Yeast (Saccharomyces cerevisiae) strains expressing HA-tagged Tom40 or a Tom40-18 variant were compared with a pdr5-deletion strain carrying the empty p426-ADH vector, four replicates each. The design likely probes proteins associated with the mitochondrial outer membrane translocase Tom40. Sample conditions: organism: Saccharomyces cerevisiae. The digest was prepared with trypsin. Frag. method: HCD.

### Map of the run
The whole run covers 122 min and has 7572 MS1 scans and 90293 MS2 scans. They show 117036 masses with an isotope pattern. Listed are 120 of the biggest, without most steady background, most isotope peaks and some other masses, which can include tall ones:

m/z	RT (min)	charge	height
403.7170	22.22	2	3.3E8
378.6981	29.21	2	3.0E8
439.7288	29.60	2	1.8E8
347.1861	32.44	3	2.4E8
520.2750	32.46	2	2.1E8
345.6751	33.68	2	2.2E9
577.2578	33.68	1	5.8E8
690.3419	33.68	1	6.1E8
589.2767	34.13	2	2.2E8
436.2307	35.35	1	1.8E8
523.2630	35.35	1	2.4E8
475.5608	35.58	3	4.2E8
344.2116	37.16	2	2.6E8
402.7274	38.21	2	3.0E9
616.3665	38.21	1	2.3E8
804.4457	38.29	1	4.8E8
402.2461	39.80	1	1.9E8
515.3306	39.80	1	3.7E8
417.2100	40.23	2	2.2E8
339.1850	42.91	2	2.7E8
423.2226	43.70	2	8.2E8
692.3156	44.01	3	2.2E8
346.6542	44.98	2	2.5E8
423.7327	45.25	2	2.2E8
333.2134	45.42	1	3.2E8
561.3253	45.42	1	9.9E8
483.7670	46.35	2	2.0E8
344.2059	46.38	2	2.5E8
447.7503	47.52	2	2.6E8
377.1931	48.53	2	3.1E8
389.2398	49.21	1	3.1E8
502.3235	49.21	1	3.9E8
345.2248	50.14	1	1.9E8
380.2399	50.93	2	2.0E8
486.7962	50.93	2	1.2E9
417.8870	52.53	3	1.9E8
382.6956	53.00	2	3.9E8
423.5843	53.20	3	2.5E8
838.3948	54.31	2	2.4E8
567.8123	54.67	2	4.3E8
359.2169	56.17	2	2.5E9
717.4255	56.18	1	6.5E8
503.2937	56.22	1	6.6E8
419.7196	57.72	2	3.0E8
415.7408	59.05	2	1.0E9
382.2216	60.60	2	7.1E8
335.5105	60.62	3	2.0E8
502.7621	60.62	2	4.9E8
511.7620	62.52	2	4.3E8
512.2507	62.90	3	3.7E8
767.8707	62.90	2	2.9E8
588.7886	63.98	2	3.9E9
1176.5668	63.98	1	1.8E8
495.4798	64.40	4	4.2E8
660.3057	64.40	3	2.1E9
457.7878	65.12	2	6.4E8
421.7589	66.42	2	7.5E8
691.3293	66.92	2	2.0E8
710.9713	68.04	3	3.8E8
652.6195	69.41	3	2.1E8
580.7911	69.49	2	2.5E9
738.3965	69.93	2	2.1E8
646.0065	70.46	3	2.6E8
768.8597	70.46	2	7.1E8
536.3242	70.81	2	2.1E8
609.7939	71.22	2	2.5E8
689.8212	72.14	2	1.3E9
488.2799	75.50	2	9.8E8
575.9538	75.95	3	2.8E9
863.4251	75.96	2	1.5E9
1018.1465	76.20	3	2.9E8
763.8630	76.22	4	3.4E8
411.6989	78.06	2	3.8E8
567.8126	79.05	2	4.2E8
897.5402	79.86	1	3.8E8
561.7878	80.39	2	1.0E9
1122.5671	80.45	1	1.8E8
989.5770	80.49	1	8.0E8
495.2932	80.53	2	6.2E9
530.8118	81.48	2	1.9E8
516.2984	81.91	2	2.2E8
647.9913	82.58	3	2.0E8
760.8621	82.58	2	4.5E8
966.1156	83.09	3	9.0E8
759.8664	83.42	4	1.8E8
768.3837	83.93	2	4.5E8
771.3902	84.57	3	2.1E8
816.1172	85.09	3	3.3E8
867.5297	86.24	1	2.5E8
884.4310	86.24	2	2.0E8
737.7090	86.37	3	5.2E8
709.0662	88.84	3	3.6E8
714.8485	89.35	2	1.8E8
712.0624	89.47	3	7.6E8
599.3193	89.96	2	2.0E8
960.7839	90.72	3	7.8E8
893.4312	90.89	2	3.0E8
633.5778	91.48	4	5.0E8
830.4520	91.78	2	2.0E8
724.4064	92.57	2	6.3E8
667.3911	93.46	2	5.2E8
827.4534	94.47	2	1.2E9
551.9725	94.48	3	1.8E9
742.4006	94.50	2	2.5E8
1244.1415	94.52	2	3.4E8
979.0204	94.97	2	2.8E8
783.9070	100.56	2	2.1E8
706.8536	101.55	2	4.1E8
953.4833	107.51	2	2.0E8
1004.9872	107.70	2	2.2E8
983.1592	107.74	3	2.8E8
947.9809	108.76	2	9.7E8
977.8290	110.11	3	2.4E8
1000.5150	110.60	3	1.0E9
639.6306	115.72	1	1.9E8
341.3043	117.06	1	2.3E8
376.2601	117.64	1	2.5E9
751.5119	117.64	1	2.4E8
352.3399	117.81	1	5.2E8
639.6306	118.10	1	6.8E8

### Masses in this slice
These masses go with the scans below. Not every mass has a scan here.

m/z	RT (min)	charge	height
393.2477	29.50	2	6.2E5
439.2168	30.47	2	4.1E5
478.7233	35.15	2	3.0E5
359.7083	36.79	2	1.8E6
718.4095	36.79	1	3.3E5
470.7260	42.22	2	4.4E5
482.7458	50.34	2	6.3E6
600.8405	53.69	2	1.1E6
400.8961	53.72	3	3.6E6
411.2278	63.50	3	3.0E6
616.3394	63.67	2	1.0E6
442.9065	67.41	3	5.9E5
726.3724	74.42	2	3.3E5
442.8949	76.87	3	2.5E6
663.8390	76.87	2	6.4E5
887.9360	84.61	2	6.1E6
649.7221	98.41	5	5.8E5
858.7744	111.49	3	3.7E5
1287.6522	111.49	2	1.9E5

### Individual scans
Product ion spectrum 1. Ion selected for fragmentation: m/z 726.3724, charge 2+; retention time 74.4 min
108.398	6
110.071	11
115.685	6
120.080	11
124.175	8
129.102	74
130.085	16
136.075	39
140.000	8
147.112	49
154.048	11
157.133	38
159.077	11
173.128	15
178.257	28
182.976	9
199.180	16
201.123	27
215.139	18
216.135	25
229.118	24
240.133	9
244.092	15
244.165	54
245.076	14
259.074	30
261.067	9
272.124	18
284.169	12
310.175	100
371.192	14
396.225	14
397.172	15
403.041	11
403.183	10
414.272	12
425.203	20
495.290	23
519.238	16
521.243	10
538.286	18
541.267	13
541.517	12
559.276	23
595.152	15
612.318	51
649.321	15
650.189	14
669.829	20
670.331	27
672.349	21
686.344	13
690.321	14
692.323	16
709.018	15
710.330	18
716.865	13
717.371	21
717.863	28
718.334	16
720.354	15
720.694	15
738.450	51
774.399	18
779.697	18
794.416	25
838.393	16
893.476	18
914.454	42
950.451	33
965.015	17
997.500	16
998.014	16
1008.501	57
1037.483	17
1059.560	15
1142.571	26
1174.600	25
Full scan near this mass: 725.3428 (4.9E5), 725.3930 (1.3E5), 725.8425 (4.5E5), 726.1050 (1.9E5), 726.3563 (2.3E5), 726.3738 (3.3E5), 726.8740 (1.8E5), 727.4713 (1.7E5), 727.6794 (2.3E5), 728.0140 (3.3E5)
Fragment matches:
ion	m/z
y_1	147.112
y_2	310.175
y_3	425.203
y_4	538.286
y_6	794.416
y_7	893.476
y_8	1008.501
y_10^2	612.318
y_11^2	669.829
b_2	229.118
b_5	559.276
b_8	914.454
b_10	1142.571
y_1-H2O	129.102
y_1-NH3	130.085
y_5-NH3	649.321
b_5-H2O	541.267
a_2	201.123
p-H2O^2	717.371
p-NH3^2	717.863
immonium Y	136.075
y_11^2+i	670.331
Plausible peptides:
  LDSKDVQQIDYK	99%

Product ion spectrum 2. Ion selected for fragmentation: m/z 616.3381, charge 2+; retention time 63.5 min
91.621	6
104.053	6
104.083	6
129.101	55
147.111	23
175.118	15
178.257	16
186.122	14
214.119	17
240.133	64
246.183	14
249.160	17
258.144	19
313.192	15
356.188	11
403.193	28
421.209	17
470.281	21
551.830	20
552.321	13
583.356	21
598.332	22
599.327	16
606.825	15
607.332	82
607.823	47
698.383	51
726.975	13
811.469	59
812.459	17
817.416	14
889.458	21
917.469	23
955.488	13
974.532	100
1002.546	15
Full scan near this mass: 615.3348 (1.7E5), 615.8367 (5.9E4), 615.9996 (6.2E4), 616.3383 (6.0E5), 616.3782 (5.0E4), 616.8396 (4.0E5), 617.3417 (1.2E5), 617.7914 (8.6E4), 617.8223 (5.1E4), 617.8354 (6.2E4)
Fragment matches:
ion	m/z
y_1	147.111
y_2	246.183
y_5	583.356
y_6	698.383
y_7	811.469
y_8	974.532
b_2	258.144
b_3	421.209
b_2-H2O	240.133
b_3-H2O	403.193
p-H2O^2	607.332
p-NH3^2	607.823
Plausible peptides:
  EKYIDLSHVK	99%

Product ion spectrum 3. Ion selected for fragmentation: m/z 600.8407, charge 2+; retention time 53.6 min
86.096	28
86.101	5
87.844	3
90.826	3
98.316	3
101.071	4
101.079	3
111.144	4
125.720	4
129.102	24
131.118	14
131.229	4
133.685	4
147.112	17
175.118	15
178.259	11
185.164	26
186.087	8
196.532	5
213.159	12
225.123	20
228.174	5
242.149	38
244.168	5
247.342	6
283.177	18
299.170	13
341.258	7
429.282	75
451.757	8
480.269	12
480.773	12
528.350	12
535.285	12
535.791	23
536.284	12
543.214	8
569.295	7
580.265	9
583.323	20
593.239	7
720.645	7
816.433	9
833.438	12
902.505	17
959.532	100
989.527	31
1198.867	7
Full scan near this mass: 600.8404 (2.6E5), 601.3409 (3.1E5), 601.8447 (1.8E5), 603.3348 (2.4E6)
Fragment matches:
ion	m/z
y_1	147.112
y_4	429.282
y_5	528.350
y_8	902.505
y_8^2	451.757
y_9	959.532
y_9^2	480.269
b_2	242.149
b_3	299.170
y_1-H2O	129.102
y_10-NH3^2	535.791
b_2-NH3	225.123
int(QG)	186.087
int(PGK)	283.177
immonium L/I	86.096
immonium Q	101.071
y_9^2+i	480.773
Plausible peptides:
  IQGPNYVPGKK	99%

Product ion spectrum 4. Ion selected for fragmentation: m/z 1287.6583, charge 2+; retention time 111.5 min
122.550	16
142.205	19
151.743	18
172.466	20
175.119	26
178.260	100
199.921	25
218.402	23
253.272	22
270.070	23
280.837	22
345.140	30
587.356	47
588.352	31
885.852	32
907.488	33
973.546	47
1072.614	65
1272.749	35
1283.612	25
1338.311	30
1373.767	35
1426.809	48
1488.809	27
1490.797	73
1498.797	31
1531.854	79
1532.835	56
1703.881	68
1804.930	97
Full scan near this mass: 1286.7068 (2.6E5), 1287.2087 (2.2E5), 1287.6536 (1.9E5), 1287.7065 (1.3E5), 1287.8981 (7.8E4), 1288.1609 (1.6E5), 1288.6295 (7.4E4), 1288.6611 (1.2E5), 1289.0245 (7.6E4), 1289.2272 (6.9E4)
Fragment matches:
ion	m/z
y_1	175.119
y_5	587.356
y_8	973.546
y_9	1072.614
y_11	1272.749
y_12	1373.767
y_14	1531.854
y_16	1703.881
y_17	1804.930
Plausible peptides:
  AAAAQDEITGDGTTTVVC[+71.0371]LVGELLR	90%

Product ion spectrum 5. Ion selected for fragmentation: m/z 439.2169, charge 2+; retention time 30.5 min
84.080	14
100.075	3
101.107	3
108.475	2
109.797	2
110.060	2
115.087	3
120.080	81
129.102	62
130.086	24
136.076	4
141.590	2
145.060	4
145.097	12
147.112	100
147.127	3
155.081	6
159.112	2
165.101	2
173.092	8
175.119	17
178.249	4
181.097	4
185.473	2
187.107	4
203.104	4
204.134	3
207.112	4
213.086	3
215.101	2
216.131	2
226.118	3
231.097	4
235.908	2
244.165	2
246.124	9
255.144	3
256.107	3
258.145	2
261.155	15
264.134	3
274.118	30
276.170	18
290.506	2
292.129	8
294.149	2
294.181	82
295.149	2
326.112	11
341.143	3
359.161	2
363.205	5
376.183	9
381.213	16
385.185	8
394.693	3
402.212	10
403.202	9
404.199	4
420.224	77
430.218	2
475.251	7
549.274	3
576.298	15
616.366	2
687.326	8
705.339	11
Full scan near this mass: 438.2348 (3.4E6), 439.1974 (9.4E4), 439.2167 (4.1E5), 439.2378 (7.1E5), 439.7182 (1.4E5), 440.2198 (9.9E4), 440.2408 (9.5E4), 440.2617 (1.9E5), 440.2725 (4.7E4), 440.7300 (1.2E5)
Fragment matches:
ion	m/z
y_1	147.112
y_2	261.155
y_3	376.183
y_4	475.251
y_5	576.298
y_6	705.339
b_2	173.092
y_1-H2O	129.102
y_1-NH3	130.086
y_6-H2O	687.326
y_7-H2O^2	394.693
b_2-H2O	155.081
a_2	145.097
immonium K-NH3	84.080
immonium K	101.107
Plausible peptides:
  ATETVDNK	99%

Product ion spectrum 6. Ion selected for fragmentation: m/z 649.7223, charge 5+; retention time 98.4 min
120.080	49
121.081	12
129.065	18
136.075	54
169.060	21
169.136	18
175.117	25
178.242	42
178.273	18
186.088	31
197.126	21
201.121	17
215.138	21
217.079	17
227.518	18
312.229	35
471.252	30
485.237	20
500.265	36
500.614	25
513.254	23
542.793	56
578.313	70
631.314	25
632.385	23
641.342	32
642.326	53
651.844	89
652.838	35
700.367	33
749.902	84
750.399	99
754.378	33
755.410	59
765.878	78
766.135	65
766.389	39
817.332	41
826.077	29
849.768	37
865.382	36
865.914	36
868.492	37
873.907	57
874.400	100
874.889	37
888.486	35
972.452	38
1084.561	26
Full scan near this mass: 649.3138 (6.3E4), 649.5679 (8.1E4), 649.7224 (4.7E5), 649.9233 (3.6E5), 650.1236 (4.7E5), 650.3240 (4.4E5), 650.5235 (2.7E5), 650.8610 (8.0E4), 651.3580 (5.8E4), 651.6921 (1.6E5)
Fragment matches:
ion	m/z
y_1	175.117
y_5	642.326
y_6	755.410
y_7	868.492
y_9	1084.561
y_9^2	542.793
y_10^2	578.313
y_11^2	651.844
y_13^2	749.902
y_13^3	500.265
y_22^3	826.077
y_23^3	849.768
b_2	186.088
b_16^2	873.907
b_2-NH3	169.060
b_16-NH3^2	865.382
int(AG)	129.065
int(PV)	197.126
int(LS)	201.121
int(ES)	217.079
immonium F	120.080
immonium Y	136.075
y_13^2+i	750.399
b_16^2+i	874.400
Plausible peptides:
  GQDFHIAGESYAGHYIPVFASEILSHKDR	90%

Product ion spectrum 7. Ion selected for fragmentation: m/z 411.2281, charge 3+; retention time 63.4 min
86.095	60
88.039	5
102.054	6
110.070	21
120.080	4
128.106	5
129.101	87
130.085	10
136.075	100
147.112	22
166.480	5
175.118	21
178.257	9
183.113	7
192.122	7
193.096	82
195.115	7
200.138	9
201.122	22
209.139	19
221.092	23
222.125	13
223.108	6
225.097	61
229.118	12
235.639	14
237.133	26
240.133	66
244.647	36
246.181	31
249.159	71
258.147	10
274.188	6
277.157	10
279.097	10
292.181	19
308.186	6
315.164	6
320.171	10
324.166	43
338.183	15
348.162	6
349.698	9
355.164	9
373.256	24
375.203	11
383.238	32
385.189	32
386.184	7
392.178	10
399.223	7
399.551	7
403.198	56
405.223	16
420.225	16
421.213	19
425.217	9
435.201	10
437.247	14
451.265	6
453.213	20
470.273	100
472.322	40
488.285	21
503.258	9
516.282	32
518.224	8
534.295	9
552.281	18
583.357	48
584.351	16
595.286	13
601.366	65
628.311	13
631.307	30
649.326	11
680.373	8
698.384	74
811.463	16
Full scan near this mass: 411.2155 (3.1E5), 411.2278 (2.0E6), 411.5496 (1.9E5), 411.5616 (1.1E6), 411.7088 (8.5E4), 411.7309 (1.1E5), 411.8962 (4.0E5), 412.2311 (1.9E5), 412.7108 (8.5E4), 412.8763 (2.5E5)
Same neutral mass as scan 2, in a different charge state and at about the same time. Shared peaks include that scan's b_2, b_3, y_1, y_2, y_5, y_6 and y_7.
Fragment matches:
ion	m/z
y_1	147.112
y_2	246.181
y_3	383.238
y_3^2	192.122
y_4	470.273
y_4^2	235.639
y_5	583.357
y_5^2	292.181
y_6	698.384
y_6^2	349.698
y_7	811.463
b_2	258.147
b_3	421.213
b_4	534.295
b_5	649.326
b_7^2	425.217
y_1-H2O	129.101
y_1-NH3	130.085
y_6-H2O	680.373
b_2-H2O	240.133
b_3-H2O	403.198
b_4-H2O	516.282
b_5-H2O	631.307
a_1	102.054
p-H2O^3	405.223
int(LS-H2O)	183.113
int(LS)	201.122
int(HV-CO)	209.139
int(SH)	225.097
int(ID)	229.118
int(HV)	237.133
int(YI-CO)	249.159
int(YI)	277.157
int(LSH-H2O)	320.171
int(SHV)	324.166
int(LSH)	338.183
immonium L/I	86.095
immonium D	88.039
immonium H	110.070
immonium Y	136.075
Plausible peptides:
  EKYIDLSHVK	99%

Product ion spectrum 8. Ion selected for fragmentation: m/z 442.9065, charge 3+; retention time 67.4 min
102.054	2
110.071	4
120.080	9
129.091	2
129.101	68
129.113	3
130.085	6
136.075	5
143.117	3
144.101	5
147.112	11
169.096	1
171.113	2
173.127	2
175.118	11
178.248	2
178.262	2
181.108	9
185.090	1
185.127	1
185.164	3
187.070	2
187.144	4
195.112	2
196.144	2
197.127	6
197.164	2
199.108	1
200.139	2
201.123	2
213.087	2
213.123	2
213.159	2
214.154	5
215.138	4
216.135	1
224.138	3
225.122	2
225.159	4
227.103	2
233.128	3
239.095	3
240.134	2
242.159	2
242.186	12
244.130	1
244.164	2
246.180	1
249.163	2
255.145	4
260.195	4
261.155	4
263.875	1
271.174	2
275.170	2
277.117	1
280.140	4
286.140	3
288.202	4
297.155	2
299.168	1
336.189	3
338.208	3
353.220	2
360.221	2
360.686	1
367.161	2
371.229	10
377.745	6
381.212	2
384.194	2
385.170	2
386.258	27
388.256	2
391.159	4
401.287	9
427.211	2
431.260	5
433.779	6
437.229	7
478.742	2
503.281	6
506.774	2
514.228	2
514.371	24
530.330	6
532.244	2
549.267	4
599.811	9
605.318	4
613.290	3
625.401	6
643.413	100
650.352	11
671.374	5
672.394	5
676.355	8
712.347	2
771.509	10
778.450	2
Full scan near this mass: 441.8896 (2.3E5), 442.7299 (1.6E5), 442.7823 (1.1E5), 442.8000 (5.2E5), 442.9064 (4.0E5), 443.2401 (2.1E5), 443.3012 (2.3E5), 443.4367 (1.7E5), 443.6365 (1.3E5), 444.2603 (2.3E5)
Fragment matches:
ion	m/z
y_1	147.112
y_2	260.195
y_3	388.256
y_4	503.281
y_5	650.352
y_6	778.450
y_8^2	506.774
y_10^2	599.811
b_5	549.267
y_1-H2O	129.101
y_1-NH3	130.085
y_2-H2O	242.186
y_3-NH3	371.229
y_6-NH3^2	381.212
b_2-NH3	169.096
b_3-H2O	297.155
b_4-H2O	384.194
b_4-NH3	385.170
b_5-NH3	532.244
p-NH3^3	437.229
immonium E	102.054
immonium F	120.080
Plausible peptides:
  KGESFKFDQLK	99%

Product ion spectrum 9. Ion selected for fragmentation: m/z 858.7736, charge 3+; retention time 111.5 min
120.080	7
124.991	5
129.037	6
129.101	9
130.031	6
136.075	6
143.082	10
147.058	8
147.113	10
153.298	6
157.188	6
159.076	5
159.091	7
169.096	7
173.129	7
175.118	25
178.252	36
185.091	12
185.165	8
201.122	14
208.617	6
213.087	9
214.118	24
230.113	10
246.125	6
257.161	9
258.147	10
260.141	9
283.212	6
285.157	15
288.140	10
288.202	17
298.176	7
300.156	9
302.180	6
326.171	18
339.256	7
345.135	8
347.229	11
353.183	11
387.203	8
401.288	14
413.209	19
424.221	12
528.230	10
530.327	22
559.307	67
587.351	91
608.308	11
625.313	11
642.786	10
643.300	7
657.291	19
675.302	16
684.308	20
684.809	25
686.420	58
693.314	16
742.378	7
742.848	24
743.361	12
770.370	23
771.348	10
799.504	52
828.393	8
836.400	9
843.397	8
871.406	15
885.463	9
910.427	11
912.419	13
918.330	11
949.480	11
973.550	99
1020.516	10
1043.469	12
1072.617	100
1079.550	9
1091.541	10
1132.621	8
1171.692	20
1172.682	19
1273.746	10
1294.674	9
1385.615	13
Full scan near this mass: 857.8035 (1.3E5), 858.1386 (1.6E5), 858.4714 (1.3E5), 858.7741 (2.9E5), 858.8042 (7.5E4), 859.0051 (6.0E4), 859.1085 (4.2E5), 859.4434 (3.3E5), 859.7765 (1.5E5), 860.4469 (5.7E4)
Same neutral mass as scan 4, at another charge and at about the same time. The peaks in common include that scan's y_1, y_5, y_8 and y_9.
Fragment matches:
ion	m/z
y_1	175.118
y_2	288.202
y_3	401.288
y_4	530.327
y_5	587.351
y_6	686.420
y_7	799.504
y_8	973.550
y_9	1072.617
y_10	1171.692
b_2	143.082
b_3	214.118
b_4	285.157
b_5	413.209
b_7	657.291
b_8	770.370
b_9	871.406
b_11	1043.469
b_10-H2O	910.427
b_15-H2O	1385.615
a_4	257.161
a_8	742.378
int(TG)	159.076
int(TV-CO)	173.129
int(TV)	201.122
int(C[+71.0371]L-CO)	260.141
int(C[+71.0371]L)	288.140
int(GEL)	300.156
int(VC[+71.0371]L)	387.203
Plausible peptides:
  AAAAQDEITGDGTTTVVC[+71.0371]LVGELLR	90%

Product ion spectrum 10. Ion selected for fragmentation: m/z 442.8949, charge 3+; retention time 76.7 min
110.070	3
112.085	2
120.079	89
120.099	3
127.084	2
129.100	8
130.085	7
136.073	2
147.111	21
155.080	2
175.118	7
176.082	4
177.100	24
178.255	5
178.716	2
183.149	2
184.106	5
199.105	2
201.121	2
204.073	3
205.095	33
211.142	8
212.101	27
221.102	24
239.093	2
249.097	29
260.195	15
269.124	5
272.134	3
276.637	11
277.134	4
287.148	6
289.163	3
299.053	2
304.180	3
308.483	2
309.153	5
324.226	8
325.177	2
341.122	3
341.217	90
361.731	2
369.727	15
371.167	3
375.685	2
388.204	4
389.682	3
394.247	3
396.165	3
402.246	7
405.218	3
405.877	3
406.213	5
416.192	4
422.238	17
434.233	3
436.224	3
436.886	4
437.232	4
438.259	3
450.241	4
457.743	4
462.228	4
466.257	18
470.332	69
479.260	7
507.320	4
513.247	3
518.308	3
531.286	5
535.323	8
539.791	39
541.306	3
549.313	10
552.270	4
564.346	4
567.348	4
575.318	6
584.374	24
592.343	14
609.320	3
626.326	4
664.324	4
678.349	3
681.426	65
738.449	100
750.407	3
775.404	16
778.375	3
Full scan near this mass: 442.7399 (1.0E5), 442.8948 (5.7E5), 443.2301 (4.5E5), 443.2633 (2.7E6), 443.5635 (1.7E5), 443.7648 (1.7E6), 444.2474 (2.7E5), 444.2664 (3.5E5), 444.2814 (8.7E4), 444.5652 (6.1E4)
Fragment matches:
ion	m/z
y_1	175.118
y_2	289.163
y_3	402.246
y_4	549.313
y_5	678.349
y_6	775.404
y_6^2	388.204
y_7^2	466.257
y_8^2	539.791
b_2	249.097
b_3	396.165
b_4	552.270
b_4^2	276.637
b_6^2	389.682
y_2-NH3	272.134
y_7-NH3^2	457.743
y_8-NH3^2	531.286
a_2	221.102
p-H2O^3	436.886
immonium H	110.070
immonium R-NH3	112.085
immonium F	120.079
Plausible peptides:
  [Gln->pyro-Glu]-QHFRPEFLNR	99%

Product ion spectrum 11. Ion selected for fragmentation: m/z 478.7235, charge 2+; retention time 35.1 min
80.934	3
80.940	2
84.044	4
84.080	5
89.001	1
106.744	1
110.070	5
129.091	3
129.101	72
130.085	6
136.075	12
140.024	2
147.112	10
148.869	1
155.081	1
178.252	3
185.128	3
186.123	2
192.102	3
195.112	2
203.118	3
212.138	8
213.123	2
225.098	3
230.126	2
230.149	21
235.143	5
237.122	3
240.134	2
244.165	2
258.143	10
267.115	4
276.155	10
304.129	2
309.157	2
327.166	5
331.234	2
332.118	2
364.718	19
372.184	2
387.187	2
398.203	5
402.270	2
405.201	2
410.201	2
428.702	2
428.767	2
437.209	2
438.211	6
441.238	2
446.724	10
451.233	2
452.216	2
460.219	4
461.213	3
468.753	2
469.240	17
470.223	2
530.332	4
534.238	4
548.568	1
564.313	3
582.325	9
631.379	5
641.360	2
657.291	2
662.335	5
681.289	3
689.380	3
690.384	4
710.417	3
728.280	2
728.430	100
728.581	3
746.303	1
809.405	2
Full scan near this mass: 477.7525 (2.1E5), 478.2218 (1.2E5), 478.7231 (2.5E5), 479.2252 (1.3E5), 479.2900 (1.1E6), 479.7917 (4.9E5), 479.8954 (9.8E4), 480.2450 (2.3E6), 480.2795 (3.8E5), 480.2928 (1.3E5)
Fragment matches:
ion	m/z
y_1	147.112
y_2	276.155
y_3	405.201
y_4	534.238
y_5	662.335
y_6	809.405
b_5	681.289
y_1-H2O	129.101
y_1-NH3	130.085
y_2-H2O	258.143
y_3-H2O	387.187
a_2	267.115
p-CH4SO^2	446.724
immonium E-H2O	84.044
immonium K-NH3	84.080
Plausible peptides:
  M[Oxidation]FKEEEK	90%

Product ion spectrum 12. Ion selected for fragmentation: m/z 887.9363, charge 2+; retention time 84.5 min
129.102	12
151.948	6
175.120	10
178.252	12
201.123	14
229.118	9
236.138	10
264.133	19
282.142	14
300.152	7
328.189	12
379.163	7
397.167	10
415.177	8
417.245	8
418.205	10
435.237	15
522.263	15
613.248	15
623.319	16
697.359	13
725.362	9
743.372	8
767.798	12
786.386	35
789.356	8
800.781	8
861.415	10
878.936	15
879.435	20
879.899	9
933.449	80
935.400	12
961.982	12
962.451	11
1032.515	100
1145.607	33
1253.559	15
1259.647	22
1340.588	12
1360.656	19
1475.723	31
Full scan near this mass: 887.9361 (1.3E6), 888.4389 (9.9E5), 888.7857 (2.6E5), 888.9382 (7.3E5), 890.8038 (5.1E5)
Fragment matches:
ion	m/z
y_1	175.120
y_3	435.237
y_4	522.263
y_5	623.319
y_6	786.386
y_7	933.449
y_8	1032.515
y_9	1145.607
y_10	1259.647
y_12	1475.723
b_2	300.152
b_3	415.177
b_6	743.372
y_3-NH3	418.205
b_2-H2O	282.142
b_3-H2O	397.167
b_5-NH3	613.248
p-H2O^2	878.936
p-NH3^2	879.435
Plausible peptides:
  EK[Acetyl]DTNIVFYTSPYR	45%
  [Acetyl]-EKDTNIVFYTSPYR	45%
The doubt is over which residue is modified.

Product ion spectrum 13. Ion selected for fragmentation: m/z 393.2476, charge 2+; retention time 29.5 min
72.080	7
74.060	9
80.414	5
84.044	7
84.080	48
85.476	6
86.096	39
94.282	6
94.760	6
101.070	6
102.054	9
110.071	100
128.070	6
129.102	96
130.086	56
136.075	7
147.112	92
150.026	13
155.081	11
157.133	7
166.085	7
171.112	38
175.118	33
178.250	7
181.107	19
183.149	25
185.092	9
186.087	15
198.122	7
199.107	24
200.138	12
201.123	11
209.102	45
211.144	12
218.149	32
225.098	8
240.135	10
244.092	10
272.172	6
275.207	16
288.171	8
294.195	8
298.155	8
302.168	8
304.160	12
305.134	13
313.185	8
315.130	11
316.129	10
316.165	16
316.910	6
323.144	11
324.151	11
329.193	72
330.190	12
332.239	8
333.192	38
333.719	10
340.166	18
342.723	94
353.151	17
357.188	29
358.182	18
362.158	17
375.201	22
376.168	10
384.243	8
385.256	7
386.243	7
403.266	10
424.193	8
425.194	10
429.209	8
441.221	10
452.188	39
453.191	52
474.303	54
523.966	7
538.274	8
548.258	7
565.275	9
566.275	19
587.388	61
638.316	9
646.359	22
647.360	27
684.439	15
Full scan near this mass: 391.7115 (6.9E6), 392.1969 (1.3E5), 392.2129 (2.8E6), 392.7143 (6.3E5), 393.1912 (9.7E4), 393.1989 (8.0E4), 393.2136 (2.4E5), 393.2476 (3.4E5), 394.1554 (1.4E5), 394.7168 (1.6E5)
Fragment matches:
ion	m/z
y_1	147.112
y_2	275.207
y_3	403.266
y_4	474.303
y_5	587.388
y_5^2	294.195
y_6	684.439
y_6^2	342.723
b_2	199.107
y_1-H2O	129.102
y_1-NH3	130.086
y_3-H2O	385.256
y_3-NH3	386.243
a_1	74.060
a_2	171.112
p-H2O^2	384.243
int(LAQ)	313.185
immonium Q-NH3	84.044
immonium K-NH3	84.080
immonium L/I	86.096
immonium Q	101.070
Plausible peptides:
  TPLAQKK	99%

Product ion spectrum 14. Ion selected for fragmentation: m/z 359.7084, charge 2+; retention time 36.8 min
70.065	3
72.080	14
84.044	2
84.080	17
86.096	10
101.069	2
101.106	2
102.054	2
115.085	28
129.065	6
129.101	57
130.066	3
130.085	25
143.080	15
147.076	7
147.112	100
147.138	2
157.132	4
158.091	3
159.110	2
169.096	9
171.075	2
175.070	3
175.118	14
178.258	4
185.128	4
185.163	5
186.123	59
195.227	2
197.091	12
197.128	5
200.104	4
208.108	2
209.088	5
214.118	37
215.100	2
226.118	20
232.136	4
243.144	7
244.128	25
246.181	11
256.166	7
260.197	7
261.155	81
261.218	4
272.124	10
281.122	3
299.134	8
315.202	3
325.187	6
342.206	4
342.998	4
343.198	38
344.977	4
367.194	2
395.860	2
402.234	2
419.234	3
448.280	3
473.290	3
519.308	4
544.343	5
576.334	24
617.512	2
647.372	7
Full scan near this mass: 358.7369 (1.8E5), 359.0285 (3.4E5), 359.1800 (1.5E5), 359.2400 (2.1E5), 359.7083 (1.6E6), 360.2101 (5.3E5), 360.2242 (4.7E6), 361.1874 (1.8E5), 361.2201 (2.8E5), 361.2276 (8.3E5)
Fragment matches:
ion	m/z
y_1	147.112
y_2	260.197
y_4	448.280
y_5	519.308
y_6	576.334
y_7	647.372
b_2	143.080
b_3	200.104
y_1-H2O	129.101
y_1-NH3	130.085
a_2	115.085
immonium K-NH3	84.080
immonium L/I	86.096
immonium K	101.106
Plausible peptides:
  AAGASTLK	99%

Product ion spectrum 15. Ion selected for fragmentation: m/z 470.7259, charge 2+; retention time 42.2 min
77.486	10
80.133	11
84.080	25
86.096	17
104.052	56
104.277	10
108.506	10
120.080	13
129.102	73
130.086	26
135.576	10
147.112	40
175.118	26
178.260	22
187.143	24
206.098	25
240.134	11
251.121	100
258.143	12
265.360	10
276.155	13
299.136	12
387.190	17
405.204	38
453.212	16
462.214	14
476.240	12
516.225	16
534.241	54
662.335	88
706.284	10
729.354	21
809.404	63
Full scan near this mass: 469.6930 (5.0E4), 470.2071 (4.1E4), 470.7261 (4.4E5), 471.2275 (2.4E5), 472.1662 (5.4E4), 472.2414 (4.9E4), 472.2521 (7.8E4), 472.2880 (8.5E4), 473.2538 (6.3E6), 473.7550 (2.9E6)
Relative to scan 11, this peptide measures about 16.00 Da lighter. The peaks in common include that scan's y_1, y_2, y_3, y_4, y_5 and y_6.
Fragment matches:
ion	m/z
y_1	147.112
y_2	276.155
y_3	405.204
y_4	534.241
y_5	662.335
y_6	809.404
y_1-H2O	129.102
y_1-NH3	130.086
y_2-H2O	258.143
y_3-H2O	387.190
y_4-H2O	516.225
a_2	251.121
p-NH3^2	462.214
immonium K-NH3	84.080
immonium M	104.052
immonium F	120.080
Plausible peptides:
  MFKEEEK	99%

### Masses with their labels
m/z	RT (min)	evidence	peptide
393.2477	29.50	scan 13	TPLAQKK
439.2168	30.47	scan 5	ATETVDNK
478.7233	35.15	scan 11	M[Oxidation]FKEEEK
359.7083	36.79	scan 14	AAGASTLK
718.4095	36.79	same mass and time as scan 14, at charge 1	AAGASTLK
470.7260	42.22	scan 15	MFKEEEK
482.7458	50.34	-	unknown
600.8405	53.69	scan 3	IQGPNYVPGKK
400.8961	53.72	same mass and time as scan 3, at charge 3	IQGPNYVPGKK
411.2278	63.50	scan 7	EKYIDLSHVK
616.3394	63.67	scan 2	EKYIDLSHVK
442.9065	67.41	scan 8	KGESFKFDQLK
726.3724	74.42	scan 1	LDSKDVQQIDYK
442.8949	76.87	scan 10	[Gln->pyro-Glu]-QHFRPEFLNR
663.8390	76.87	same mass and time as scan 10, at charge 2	[Gln->pyro-Glu]-QHFRPEFLNR
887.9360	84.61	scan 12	EK[Acetyl]DTNIVFYTSPYR (site uncertain)
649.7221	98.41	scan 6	GQDFHIAGESYAGHYIPVFASEILSHKDR
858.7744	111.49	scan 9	AAAAQDEITGDGTTTVVC[+71.0371]LVGELLR
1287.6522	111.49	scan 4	AAAAQDEITGDGTTTVVC[+71.0371]LVGELLR